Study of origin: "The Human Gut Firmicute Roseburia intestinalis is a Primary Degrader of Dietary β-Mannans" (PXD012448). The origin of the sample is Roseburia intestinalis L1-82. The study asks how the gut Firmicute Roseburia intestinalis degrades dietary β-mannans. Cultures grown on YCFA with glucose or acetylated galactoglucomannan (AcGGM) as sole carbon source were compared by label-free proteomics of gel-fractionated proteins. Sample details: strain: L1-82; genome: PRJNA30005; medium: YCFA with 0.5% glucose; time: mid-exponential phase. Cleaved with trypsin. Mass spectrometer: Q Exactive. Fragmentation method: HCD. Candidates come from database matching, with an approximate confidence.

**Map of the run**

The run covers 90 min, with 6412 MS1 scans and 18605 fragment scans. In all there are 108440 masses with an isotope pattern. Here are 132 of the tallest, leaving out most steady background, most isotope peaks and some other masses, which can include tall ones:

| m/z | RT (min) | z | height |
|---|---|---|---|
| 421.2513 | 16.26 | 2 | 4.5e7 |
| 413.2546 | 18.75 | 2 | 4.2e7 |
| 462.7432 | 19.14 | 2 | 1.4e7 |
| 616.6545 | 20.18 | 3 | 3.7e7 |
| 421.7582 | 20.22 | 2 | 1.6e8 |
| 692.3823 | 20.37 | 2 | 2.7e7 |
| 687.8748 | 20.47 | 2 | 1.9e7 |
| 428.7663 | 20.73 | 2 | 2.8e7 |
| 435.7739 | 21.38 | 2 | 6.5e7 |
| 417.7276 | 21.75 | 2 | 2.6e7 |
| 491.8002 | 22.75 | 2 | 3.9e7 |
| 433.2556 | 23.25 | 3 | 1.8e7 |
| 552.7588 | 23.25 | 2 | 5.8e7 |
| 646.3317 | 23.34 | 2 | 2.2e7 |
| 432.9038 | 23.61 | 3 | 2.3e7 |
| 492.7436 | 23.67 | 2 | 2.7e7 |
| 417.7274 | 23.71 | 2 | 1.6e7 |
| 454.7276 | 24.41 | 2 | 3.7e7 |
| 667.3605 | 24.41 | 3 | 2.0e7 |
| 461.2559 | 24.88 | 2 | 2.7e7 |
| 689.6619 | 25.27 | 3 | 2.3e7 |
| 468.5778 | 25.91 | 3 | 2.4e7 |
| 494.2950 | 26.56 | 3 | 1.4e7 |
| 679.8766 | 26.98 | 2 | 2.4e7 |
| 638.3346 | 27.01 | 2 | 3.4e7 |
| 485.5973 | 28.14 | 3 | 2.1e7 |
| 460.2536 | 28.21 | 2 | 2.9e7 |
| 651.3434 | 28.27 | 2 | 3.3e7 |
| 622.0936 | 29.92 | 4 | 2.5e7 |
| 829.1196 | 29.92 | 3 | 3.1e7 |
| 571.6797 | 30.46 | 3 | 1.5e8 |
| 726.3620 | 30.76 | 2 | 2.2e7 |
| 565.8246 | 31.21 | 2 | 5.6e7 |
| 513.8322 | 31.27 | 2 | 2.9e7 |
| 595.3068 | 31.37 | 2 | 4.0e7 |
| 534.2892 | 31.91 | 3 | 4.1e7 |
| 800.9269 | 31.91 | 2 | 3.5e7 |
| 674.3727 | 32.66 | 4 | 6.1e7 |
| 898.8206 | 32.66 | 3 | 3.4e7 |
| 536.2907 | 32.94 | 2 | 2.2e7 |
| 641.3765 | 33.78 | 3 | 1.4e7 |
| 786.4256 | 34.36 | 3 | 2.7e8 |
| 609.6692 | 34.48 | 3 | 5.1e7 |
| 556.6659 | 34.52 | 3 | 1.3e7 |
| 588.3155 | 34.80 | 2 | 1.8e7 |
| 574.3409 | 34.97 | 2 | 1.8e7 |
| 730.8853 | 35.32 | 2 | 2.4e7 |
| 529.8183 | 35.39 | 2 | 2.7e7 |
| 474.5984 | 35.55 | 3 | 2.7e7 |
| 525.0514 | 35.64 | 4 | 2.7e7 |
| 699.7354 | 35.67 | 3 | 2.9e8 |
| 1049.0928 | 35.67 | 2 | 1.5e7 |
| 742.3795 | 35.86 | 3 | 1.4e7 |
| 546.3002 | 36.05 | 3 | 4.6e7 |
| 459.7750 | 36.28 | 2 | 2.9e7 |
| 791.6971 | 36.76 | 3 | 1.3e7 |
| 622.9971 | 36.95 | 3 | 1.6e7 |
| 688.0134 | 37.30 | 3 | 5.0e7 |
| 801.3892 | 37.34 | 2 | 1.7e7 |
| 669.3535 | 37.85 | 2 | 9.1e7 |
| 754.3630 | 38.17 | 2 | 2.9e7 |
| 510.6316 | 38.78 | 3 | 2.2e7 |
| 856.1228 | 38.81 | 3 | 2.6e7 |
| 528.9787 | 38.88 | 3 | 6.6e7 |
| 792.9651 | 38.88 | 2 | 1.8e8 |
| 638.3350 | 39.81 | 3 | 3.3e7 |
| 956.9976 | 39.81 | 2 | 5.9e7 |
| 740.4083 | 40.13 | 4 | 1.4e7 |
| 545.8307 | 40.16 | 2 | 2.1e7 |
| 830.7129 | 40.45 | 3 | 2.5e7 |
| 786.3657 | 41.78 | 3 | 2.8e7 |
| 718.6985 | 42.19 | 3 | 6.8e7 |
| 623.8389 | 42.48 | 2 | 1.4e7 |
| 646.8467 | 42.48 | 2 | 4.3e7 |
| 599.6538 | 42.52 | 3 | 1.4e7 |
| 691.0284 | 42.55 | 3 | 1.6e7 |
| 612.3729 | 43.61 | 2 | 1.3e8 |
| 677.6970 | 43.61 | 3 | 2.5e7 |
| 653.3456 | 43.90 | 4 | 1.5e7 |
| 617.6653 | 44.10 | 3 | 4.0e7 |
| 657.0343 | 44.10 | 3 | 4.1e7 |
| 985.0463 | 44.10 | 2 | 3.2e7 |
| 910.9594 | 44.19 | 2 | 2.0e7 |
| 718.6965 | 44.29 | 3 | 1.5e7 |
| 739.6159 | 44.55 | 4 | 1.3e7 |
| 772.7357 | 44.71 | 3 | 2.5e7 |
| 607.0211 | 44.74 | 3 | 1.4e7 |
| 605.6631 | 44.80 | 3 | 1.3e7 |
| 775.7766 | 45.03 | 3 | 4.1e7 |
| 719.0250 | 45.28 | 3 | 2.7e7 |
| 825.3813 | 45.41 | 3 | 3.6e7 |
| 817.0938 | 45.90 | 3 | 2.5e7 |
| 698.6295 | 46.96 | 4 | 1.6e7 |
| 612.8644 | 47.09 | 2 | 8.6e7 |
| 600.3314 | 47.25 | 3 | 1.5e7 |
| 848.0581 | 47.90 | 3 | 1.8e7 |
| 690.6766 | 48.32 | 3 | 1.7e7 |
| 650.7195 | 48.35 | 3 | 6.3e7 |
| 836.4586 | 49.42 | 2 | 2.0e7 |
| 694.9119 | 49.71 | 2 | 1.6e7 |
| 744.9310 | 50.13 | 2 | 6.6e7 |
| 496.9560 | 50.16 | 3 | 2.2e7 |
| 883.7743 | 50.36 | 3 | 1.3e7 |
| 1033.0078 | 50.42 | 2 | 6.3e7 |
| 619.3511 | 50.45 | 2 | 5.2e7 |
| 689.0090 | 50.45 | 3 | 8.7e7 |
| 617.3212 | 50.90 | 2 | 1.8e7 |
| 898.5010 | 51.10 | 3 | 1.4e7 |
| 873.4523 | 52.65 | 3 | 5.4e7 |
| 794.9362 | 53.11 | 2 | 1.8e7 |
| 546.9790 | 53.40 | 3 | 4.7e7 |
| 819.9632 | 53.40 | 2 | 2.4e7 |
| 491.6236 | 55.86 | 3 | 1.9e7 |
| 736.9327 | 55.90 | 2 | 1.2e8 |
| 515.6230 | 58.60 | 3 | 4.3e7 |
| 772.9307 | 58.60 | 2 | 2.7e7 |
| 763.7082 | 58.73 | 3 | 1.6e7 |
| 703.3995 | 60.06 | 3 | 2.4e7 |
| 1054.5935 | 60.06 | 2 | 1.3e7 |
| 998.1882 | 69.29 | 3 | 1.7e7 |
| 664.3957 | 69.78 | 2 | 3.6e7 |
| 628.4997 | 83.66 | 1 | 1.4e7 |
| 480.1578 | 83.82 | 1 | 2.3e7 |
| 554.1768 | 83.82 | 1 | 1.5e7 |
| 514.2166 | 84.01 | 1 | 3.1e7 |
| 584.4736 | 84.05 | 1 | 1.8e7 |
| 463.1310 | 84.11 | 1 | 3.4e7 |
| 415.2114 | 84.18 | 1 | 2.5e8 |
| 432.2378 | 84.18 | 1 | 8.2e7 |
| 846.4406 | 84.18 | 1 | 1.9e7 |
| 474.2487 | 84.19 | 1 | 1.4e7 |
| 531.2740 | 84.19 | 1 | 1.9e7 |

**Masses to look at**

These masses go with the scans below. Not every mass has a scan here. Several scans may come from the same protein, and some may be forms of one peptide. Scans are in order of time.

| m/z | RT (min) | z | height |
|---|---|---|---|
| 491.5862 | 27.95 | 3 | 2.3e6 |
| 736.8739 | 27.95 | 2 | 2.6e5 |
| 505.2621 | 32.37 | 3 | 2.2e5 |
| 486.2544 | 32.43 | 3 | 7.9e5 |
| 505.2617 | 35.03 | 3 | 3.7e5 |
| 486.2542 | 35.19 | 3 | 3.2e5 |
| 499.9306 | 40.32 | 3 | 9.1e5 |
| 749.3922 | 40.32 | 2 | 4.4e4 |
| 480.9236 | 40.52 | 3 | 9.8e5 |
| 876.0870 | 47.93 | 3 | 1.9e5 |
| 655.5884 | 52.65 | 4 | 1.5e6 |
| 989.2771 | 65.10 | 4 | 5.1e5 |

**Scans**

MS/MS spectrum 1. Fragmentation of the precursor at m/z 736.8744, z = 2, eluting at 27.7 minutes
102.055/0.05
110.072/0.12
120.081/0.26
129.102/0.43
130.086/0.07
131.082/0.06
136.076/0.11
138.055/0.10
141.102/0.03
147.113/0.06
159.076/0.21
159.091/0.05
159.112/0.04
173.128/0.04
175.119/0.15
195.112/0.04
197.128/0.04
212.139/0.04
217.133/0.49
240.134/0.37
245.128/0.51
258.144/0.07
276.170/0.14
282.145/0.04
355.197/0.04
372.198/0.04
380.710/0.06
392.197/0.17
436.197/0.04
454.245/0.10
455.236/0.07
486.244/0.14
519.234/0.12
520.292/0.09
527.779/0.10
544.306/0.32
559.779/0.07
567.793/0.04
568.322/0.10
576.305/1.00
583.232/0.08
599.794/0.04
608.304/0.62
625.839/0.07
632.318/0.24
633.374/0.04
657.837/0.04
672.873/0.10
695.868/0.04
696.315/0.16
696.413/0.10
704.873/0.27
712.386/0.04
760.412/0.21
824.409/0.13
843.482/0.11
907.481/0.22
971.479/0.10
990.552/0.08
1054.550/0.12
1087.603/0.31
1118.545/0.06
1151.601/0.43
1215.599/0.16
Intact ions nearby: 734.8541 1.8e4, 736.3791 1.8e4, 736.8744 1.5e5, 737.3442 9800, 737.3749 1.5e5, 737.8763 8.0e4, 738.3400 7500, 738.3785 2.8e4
Fragment ions:
imm(F)	120.08
a2	131.08
b2	159.08
y1	175.12
internal VP	197.13
internal PF-CO	217.13
b3-H2O	240.13
internal PF	245.13
b3	258.14
internal FK	276.17
b4	355.20
y3-CH4SO	372.20
internal PFF	392.20
y3	436.20
y7-CH4SO(2+)	454.25
y7(2+)	486.24
y4-CH4SO	519.23
internal PFFK	520.29
y8-CH4SO(2+)	527.78
y8(2+)	559.78
b10(2+)	576.31
y4	583.23
y9-NH3(2+)	599.79
y9(2+)	608.30
y10-CH4SO(2+)	625.84
y5-CH4SO	632.32
internal PFFKL	633.37
y10(2+)	657.84
y5	696.32
precursor-CH4SO(2+)	704.87
y6-CH4SO	760.41
y6	824.41
y7-CH4SO	907.48
y7	971.48
y8-CH4SO	1054.55
y8	1118.55
y9-CH4SO	1151.60
y9	1215.60
Rank 1: ASVPFFKLM[+15.9949]NM[+15.9949]R
Probability correct: 99%
From: short-chain-enoyl-CoA hydratase (crt, C7G753)

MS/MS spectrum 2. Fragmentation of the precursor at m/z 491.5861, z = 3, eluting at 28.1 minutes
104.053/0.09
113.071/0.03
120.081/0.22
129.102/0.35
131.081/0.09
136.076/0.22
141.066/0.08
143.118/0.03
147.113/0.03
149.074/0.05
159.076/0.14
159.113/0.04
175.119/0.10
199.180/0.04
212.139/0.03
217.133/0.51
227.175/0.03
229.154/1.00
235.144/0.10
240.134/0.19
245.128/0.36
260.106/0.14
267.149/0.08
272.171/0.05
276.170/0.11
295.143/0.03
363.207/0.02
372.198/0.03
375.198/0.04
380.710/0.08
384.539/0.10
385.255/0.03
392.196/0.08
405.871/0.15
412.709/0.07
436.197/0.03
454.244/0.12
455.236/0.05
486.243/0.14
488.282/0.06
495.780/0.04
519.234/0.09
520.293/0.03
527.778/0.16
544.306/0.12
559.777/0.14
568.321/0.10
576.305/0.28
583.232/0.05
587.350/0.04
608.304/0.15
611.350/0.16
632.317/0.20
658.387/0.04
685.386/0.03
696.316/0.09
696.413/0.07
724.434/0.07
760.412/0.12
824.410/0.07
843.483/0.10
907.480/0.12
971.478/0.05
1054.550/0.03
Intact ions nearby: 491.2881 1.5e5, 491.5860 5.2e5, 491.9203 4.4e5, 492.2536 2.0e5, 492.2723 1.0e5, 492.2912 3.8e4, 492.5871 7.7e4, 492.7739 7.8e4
The same neutral mass as scan 1, in a different charge state and at about the same time. The peaks in common include that scan's y3, y4, y5, y6, y7, y7(2+), y8(2+) and y9(2+).
Fragment ions:
imm(M)	104.05
imm(F)	120.08
a2	131.08
b2-H2O	141.07
b2	159.08
y1	175.12
b3-H2O	240.13
y3-CH4SO	372.20
y6-CH4SO(2+)	380.71
internal PFF	392.20
y9(3+)	405.87
y6(2+)	412.71
y3	436.20
y7-CH4SO(2+)	454.24
y7(2+)	486.24
y4-CH4SO	519.23
internal PFFK	520.29
y8-CH4SO(2+)	527.78
y8(2+)	559.78
b10(2+)	576.31
y4	583.23
y9(2+)	608.30
y5-CH4SO	632.32
y5	696.32
y6-CH4SO	760.41
y6	824.41
y7-CH4SO	907.48
y7	971.48
y8-CH4SO	1054.55
Rank 1: ASVPFFKLM[+15.9949]NM[+15.9949]R
Probability correct: 99%
From: short-chain-enoyl-CoA hydratase (crt, C7G753)

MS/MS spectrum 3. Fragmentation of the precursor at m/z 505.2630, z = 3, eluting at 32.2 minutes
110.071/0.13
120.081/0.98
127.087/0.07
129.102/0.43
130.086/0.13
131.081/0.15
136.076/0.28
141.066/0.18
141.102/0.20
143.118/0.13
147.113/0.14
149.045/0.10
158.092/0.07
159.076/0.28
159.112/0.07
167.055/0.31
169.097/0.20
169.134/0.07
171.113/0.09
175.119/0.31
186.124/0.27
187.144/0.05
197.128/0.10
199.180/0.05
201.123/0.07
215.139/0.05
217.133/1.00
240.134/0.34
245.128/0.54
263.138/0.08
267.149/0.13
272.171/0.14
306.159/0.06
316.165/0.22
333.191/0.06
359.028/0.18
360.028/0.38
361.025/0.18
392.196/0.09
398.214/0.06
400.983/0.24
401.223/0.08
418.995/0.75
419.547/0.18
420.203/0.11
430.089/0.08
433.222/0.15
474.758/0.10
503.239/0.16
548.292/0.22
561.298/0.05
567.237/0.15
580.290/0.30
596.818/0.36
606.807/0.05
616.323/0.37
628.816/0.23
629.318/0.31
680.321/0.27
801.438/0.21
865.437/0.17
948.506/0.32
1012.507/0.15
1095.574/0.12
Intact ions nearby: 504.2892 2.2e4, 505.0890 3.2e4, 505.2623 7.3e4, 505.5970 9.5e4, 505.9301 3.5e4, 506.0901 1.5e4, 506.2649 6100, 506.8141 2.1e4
Against scan 2, the neutral mass is about 41.03 Da heavier. Recurring here: that scan's b2 and y1. Shifted by that mass, divided by the ion's charge: scan 2's y6 to 865.44, y6(2+) to 433.22, y7 to 1012.51, y8(2+) to 580.29, y9(2+) to 628.82.
Fragment ions:
imm(F)	120.08
a2	131.08
b2-H2O	141.07
y1-NH3	158.09
b2	159.08
y1	175.12
b3-H2O	240.13
y2	306.16
internal PFF	392.20
y6-CH4SO(2+)	401.22
y9(3+)	419.55
y3	420.20
y6(2+)	433.22
y4-CH4SO	503.24
y8-CH4SO(2+)	548.29
y4	567.24
y8(2+)	580.29
y9-CH4SO(2+)	596.82
y5-CH4SO	616.32
y9(2+)	628.82
y9(2+)+i	629.32
y5	680.32
y6-CH4SO	801.44
y6	865.44
y7-CH4SO	948.51
y7	1012.51
y8-CH4SO	1095.57
Rank 1: ASVPFFK[+57.0215]LM[+15.9949]NMR
Probability correct: 90%
From: short-chain-enoyl-CoA hydratase (crt, C7G753)

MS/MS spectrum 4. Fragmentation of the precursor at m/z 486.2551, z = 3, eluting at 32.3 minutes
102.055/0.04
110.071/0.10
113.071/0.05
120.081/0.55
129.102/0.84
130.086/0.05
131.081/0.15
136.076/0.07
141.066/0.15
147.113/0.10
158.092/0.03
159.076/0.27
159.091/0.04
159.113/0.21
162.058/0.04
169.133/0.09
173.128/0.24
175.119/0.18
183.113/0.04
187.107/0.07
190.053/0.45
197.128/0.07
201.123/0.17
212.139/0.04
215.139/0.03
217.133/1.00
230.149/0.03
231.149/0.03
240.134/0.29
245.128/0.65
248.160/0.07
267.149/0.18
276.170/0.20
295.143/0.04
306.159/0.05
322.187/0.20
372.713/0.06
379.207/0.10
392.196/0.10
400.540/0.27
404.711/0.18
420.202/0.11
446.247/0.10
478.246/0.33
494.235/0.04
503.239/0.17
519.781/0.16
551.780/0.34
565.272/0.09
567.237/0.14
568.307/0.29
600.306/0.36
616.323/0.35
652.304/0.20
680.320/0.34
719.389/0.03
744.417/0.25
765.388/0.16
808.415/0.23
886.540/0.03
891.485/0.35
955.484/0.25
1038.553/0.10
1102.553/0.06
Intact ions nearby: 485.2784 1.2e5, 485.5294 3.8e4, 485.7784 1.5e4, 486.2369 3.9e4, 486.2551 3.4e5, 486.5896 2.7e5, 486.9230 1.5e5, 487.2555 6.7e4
Relative to scan 1, the neutral mass is about 15.99 Da lighter. Shared peaks include scan 1's b2 and y1. Moved by the same mass: scan 1's y3 to 420.20, y4 to 567.24, y5 to 680.32, y6 to 808.42, y7 to 955.48.
Fragment ions:
imm(F)	120.08
a2	131.08
b2-H2O	141.07
y1-NH3	158.09
b2	159.08
y1	175.12
a3	230.15
b3-H2O	240.13
y2	306.16
y6-CH4SO(2+)	372.71
internal PFF	392.20
y9(3+)	400.54
y6(2+)	404.71
y3	420.20
y7-CH4SO(2+)	446.25
y7(2+)	478.25
y4-CH4SO	503.24
y8-CH4SO(2+)	519.78
y8(2+)	551.78
y4	567.24
y9-CH4SO(2+)	568.31
y9(2+)	600.31
y5-CH4SO	616.32
y5	680.32
y6-CH4SO	744.42
y6	808.42
y7-CH4SO	891.49
y7	955.48
y8-CH4SO	1038.55
y8	1102.55
Rank 1: ASVPFFKLM[+15.9949]NMR
Probability correct: 99%
From: short-chain-enoyl-CoA hydratase (crt, C7G753)

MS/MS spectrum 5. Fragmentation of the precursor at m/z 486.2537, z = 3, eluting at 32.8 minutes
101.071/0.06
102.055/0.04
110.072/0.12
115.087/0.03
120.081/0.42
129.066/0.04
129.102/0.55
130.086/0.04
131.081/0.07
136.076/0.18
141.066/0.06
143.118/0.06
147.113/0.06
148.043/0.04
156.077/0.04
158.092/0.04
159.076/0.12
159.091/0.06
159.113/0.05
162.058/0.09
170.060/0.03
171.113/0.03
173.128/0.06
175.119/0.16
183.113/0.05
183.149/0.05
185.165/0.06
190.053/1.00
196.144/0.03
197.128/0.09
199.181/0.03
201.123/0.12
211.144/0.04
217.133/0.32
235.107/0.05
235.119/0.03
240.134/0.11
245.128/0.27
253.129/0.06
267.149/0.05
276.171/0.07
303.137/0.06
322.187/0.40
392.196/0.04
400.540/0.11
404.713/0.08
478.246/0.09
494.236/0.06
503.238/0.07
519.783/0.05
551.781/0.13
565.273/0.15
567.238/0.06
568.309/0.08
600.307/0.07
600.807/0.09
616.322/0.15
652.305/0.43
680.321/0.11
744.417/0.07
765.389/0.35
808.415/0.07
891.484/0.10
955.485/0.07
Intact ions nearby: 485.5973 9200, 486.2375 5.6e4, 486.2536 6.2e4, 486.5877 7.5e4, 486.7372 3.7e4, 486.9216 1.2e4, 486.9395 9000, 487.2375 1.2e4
Same precursor as scan 4. Shared peaks include that scan's y5, y6, y6(2+), y7, y7(2+), y8(2+), y9(2+) and y9(3+).
Fragment ions:
imm(F)	120.08
a2	131.08
b2-H2O	141.07
y1-NH3	158.09
b2	159.08
y1	175.12
b3-H2O	240.13
internal PFF	392.20
y9(3+)	400.54
y6(2+)	404.71
y7(2+)	478.25
y4-CH4SO	503.24
y8-CH4SO(2+)	519.78
y8(2+)	551.78
y4	567.24
y9-CH4SO(2+)	568.31
y9(2+)	600.31
y9(2+)+i	600.81
y5-CH4SO	616.32
y5	680.32
y6-CH4SO	744.42
y6	808.42
y7-CH4SO	891.48
y7	955.49
Rank 1: ASVPFFKLM[+15.9949]NMR
Probability correct: 65%
Other candidates: ASVPFFKLMNM[+15.9949]R 35%
These differ only in where the modification sits.
From: short-chain-enoyl-CoA hydratase (crt, C7G753)

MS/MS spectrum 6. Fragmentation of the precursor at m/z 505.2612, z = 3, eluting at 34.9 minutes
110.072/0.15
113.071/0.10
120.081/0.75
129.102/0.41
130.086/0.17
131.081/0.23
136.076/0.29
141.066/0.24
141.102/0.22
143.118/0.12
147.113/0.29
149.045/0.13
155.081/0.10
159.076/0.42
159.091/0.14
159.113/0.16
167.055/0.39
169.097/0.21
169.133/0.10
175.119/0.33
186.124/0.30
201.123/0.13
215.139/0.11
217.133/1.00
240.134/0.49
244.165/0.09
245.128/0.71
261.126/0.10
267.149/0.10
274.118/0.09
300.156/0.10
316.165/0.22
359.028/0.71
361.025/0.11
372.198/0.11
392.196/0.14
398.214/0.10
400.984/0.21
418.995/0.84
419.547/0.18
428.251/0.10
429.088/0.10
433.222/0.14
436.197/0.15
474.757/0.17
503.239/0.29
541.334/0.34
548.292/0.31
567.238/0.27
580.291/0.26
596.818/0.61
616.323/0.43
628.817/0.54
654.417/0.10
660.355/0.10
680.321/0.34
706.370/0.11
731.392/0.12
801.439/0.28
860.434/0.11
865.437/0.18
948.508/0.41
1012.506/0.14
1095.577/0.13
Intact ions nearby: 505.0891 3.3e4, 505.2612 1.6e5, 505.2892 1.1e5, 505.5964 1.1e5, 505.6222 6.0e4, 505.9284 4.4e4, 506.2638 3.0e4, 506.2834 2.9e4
Same precursor as scan 3, but 3 min later. A modification may sit on another residue here, which would move the fragments between the two sites. Recurring here: that scan's y4, y5, y6, y6(2+), y7, y8(2+), y9(2+) and y9(3+).
Fragment ions:
imm(F)	120.08
a2	131.08
b2-H2O	141.07
b2	159.08
y1	175.12
b3-H2O	240.13
y3-CH4SO	372.20
internal PFF	392.20
y9(3+)	419.55
y6(2+)	433.22
y3	436.20
y4-CH4SO	503.24
y8-CH4SO(2+)	548.29
y4	567.24
y8(2+)	580.29
b10(2+)	596.82
y5-CH4SO	616.32
y9(2+)	628.82
y5	680.32
y6-CH4SO	801.44
y6	865.44
y7-CH4SO	948.51
y7	1012.51
y8-CH4SO	1095.58
Rank 1: ASVPFFK[+57.0215]LMNM[+15.9949]R
Probability correct: 85%
From: short-chain-enoyl-CoA hydratase (crt, C7G753)

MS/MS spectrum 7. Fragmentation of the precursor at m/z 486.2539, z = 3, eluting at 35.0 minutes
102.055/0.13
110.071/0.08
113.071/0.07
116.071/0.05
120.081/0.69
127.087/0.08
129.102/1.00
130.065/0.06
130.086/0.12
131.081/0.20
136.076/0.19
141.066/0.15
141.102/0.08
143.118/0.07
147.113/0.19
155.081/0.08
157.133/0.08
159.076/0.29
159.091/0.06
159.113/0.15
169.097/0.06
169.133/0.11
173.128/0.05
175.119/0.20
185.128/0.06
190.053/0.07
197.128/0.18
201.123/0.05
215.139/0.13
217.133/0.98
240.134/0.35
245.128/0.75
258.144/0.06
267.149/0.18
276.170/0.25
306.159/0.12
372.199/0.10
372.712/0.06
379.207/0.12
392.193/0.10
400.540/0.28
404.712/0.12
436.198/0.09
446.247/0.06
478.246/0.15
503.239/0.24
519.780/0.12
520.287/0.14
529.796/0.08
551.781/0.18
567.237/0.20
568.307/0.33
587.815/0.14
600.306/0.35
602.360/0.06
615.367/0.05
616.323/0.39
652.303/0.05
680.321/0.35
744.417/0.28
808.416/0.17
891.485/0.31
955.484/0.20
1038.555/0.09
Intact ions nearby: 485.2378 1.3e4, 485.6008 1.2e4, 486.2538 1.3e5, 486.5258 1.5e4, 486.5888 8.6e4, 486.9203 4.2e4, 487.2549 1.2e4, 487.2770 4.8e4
Same precursor as scan 4, but 3 min later. A modification may sit on another residue here, which would move the fragments between the two sites. The peaks in common include that scan's y5, y6, y6(2+), y7, y7(2+), y8(2+), y9(2+) and y9(3+).
Fragment ions:
imm(F)	120.08
a2	131.08
b2-H2O	141.07
b2	159.08
y1	175.12
b3-H2O	240.13
b3	258.14
y3-CH4SO	372.20
y6-CH4SO(2+)	372.71
y9(3+)	400.54
y6(2+)	404.71
y3	436.20
y7-CH4SO(2+)	446.25
y7(2+)	478.25
y4-CH4SO	503.24
y8-CH4SO(2+)	519.78
internal PFFK	520.29
y8(2+)	551.78
y4	567.24
b10(2+)	568.31
y9(2+)	600.31
y5-CH4SO	616.32
y5	680.32
y6-CH4SO	744.42
y6	808.42
y7-CH4SO	891.49
y7	955.48
y8-CH4SO	1038.56
Rank 1: ASVPFFKLMNM[+15.9949]R
Probability correct: 75%
Other candidates: ASVPFFKLM[+15.9949]NMR 25%
These differ only in where the modification sits.
From: short-chain-enoyl-CoA hydratase (crt, C7G753)

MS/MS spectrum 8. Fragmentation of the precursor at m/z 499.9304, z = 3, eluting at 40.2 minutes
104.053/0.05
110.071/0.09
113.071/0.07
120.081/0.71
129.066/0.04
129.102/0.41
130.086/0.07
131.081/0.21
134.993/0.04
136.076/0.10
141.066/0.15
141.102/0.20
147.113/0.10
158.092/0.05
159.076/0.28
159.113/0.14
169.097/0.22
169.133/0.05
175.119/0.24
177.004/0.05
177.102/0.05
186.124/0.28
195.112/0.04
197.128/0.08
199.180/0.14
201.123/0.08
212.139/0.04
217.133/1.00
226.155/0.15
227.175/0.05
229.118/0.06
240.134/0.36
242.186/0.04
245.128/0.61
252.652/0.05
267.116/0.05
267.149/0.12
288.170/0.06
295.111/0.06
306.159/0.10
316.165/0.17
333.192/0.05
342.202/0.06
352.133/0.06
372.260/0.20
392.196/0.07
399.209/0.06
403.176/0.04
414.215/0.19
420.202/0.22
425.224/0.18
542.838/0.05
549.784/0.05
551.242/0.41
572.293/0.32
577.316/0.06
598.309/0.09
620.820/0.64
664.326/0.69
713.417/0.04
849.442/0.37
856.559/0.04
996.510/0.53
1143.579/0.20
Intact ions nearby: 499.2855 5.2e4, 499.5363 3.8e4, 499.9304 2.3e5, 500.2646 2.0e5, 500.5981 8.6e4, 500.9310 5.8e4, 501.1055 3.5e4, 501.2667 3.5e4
Relative to scan 6, the neutral mass is about 15.99 Da lighter. Shared peaks include scan 6's b2 and y1. Shifted by that mass, divided by the ion's charge: scan 6's y3 to 420.20, y4 to 551.24, y5 to 664.33, y6 to 849.44, y6(2+) to 425.22.
Fragment ions:
imm(M)	104.05
imm(F)	120.08
a2	131.08
b2-H2O	141.07
y1-NH3	158.09
b2	159.08
internal VP-CO	169.13
y1	175.12
internal VP	197.13
internal PF-CO	217.13
b3-H2O	240.13
internal PF	245.13
y2	306.16
internal FK[+57.0215]	333.19
internal PFF	392.20
y3-NH3	403.18
y9(3+)	414.22
y3	420.20
y6(2+)	425.22
y4	551.24
y8(2+)	572.29
internal PFFK[+57.0215]	577.32
y9(2+)	620.82
y5	664.33
y6	849.44
y7	996.51
y8	1143.58
Rank 1: ASVPFFK[+57.0215]LMNMR
Probability correct: 90%
From: short-chain-enoyl-CoA hydratase (crt, C7G753)

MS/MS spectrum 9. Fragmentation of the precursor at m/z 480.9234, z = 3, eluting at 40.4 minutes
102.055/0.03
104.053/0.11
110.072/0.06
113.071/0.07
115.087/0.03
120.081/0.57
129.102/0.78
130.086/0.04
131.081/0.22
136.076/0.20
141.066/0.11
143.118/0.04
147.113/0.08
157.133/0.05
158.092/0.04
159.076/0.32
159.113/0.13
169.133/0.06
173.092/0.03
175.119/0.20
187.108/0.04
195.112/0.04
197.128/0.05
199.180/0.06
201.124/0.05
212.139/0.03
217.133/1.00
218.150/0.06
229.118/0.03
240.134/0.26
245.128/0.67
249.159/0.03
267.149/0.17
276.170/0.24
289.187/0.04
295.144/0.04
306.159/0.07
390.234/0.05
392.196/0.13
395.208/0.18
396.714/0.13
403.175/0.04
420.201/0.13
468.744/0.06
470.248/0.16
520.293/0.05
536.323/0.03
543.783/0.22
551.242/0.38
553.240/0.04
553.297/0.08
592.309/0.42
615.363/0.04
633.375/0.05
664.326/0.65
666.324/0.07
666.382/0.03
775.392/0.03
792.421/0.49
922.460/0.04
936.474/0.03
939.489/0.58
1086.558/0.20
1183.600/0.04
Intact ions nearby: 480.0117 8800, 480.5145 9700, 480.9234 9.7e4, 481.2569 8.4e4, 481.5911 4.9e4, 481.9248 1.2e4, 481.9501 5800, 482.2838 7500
Against scan 8, the neutral mass is about 57.02 Da lighter. Recurring here: that scan's b2, y1, y2, y3, y4 and y5. Moved by the same mass, divided by the ion's charge: that scan's y6 to 792.42, y6(2+) to 396.71, y7 to 939.49, y8 to 1086.56, y8(2+) to 543.78.
Fragment ions:
imm(M)	104.05
imm(F)	120.08
a2	131.08
b2-H2O	141.07
y1-NH3	158.09
b2	159.08
internal SV-CO	159.11
internal VP-CO	169.13
y1	175.12
internal SV	187.11
internal VP	197.13
internal PF-CO	217.13
b3-H2O	240.13
internal PF	245.13
internal FF-CO	267.15
internal FK	276.17
internal FF	295.14
y2	306.16
internal PFF	392.20
y9(3+)	395.21
y6(2+)	396.71
y3-NH3	403.18
y3	420.20
y7(2+)	470.25
internal PFFK	520.29
internal FFKL	536.32
y8(2+)	543.78
y4	551.24
y9(2+)	592.31
internal PFFKL	633.38
y5	664.33
y6-NH3	775.39
y6	792.42
y7-NH3	922.46
y7	939.49
y8	1086.56
y9	1183.60
Rank 1: ASVPFFKLMNMR
Probability correct: 99%
From: short-chain-enoyl-CoA hydratase (crt, C7G753)

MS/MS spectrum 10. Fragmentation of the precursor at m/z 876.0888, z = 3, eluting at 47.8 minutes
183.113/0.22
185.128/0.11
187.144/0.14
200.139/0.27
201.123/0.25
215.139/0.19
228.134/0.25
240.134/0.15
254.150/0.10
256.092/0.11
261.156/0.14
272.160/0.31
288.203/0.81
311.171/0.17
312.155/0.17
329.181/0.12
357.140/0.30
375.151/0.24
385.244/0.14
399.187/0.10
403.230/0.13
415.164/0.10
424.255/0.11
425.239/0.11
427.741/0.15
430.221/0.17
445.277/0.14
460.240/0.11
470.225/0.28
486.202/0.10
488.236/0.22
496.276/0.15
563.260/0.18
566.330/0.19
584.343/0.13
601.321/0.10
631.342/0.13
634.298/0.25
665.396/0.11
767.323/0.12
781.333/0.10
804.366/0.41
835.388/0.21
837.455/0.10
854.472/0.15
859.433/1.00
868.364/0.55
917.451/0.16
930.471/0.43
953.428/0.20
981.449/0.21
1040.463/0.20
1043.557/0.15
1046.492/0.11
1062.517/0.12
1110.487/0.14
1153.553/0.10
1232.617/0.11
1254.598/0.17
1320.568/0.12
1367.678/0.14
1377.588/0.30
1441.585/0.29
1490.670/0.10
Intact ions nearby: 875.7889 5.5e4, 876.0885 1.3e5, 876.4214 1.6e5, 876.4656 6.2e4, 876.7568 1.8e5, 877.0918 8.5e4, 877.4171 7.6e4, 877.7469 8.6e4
Fragment ions:
a2	200.14
b2	228.13
y2	288.20
b3-H2O	311.17
b3-NH3	312.16
b3	329.18
internal VTIA	385.24
y3	403.23
b4-H2O	424.26
b4-NH3	425.24
b5-NH3	496.28
y4	563.26
b6-H2O	566.33
b6	584.34
y5	634.30
b7-H2O	665.40
y6	781.33
y7-CH4SO	804.37
b9	854.47
y7	868.36
y8-CH4SO	917.45
y8	981.45
y9-CH4SO	1046.49
y9	1110.49
y12-CH4SO	1320.57
y13-CH4SO	1377.59
y13	1441.59
y14-CH4SO	1490.67
Rank 1: QVTIAAVNGFALGGGC[+57.0215]EISM[+15.9949]AC[+57.0215]DIR
Probability correct: 99%
From: short-chain-enoyl-CoA hydratase (crt, C7G753)

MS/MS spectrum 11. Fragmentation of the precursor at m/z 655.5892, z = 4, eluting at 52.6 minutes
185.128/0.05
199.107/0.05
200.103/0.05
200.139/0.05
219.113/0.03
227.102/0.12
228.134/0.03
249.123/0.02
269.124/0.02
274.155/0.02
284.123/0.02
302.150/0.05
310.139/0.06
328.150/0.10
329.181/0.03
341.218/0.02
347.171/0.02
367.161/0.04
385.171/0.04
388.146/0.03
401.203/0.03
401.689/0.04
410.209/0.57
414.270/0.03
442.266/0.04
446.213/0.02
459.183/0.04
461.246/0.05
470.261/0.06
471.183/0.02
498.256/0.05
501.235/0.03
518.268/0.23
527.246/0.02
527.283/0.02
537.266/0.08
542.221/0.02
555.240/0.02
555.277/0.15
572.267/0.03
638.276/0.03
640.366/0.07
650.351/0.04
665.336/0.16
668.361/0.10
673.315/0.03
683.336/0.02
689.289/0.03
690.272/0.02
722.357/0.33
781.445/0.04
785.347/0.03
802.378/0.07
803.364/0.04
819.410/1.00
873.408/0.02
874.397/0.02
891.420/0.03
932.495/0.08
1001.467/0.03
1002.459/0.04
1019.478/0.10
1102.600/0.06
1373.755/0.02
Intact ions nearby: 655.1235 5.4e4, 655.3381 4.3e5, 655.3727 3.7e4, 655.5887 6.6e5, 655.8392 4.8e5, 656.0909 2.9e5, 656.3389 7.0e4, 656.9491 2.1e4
Fragment ions:
b2	185.13
internal PE-CO	199.11
internal AQ	200.10
internal FA	219.11
internal PE	227.10
internal GLG	228.13
internal TF	249.12
internal PGF	302.15
internal PET-H2O	310.14
internal PET	328.15
internal TGLG	329.18
internal GLGI	341.22
internal FAQ	347.17
internal PETG	385.17
internal ASDN	388.15
y8-H2O(2+)	401.20
y8(2+)	410.21
y4	461.25
internal PETGL	498.26
b5	501.24
y5	518.27
b6-NH3	555.24
internal PETGLG	555.28
b6	572.27
y6	665.34
b7	673.32
y7	722.36
b8-H2O	802.38
y8	819.41
b9-H2O	873.41
b9-NH3	874.40
b9	891.42
y9	932.50
b10-H2O	1001.47
b10-NH3	1002.46
b10	1019.48
y11	1102.60
y14	1373.76
Rank 1: IASDNATFAQPETGLGIIPGFGGTQR picked at isotope +1
Probability correct: 99%
From: short-chain-enoyl-CoA hydratase (crt, C7G753)

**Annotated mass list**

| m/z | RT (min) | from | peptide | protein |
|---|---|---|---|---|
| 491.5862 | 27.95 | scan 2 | ASVPFFKLM[+15.9949]NM[+15.9949]R | crt |
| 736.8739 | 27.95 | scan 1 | ASVPFFKLM[+15.9949]NM[+15.9949]R | crt |
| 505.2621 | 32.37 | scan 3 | ASVPFFK[+57.0215]LM[+15.9949]NMR | crt |
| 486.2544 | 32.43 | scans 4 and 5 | ASVPFFKLM[+15.9949]NMR | crt |
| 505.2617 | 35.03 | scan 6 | ASVPFFK[+57.0215]LMNM[+15.9949]R | crt |
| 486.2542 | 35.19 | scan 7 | ASVPFFKLMNM[+15.9949]R (site uncertain) | crt |
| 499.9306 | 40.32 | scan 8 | ASVPFFK[+57.0215]LMNMR | crt |
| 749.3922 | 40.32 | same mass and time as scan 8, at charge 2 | ASVPFFK[+57.0215]LMNMR | crt |
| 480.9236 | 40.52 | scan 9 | ASVPFFKLMNMR | crt |
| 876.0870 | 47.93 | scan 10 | QVTIAAVNGFALGGGC[+57.0215]EISM[+15.9949]AC[+57.0215]DIR | crt |
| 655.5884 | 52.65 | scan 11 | IASDNATFAQPETGLGIIPGFGGTQR picked at isotope +1 | crt |
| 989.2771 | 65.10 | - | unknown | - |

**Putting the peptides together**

- Scans 1, 2, 3, 4, 5, 6, 7, 8, 9, 10 and 11: 3 peptides of short-chain-enoyl-CoA hydratase (crt, C7G753). These scans cover residues 93-155 of its 267 residues.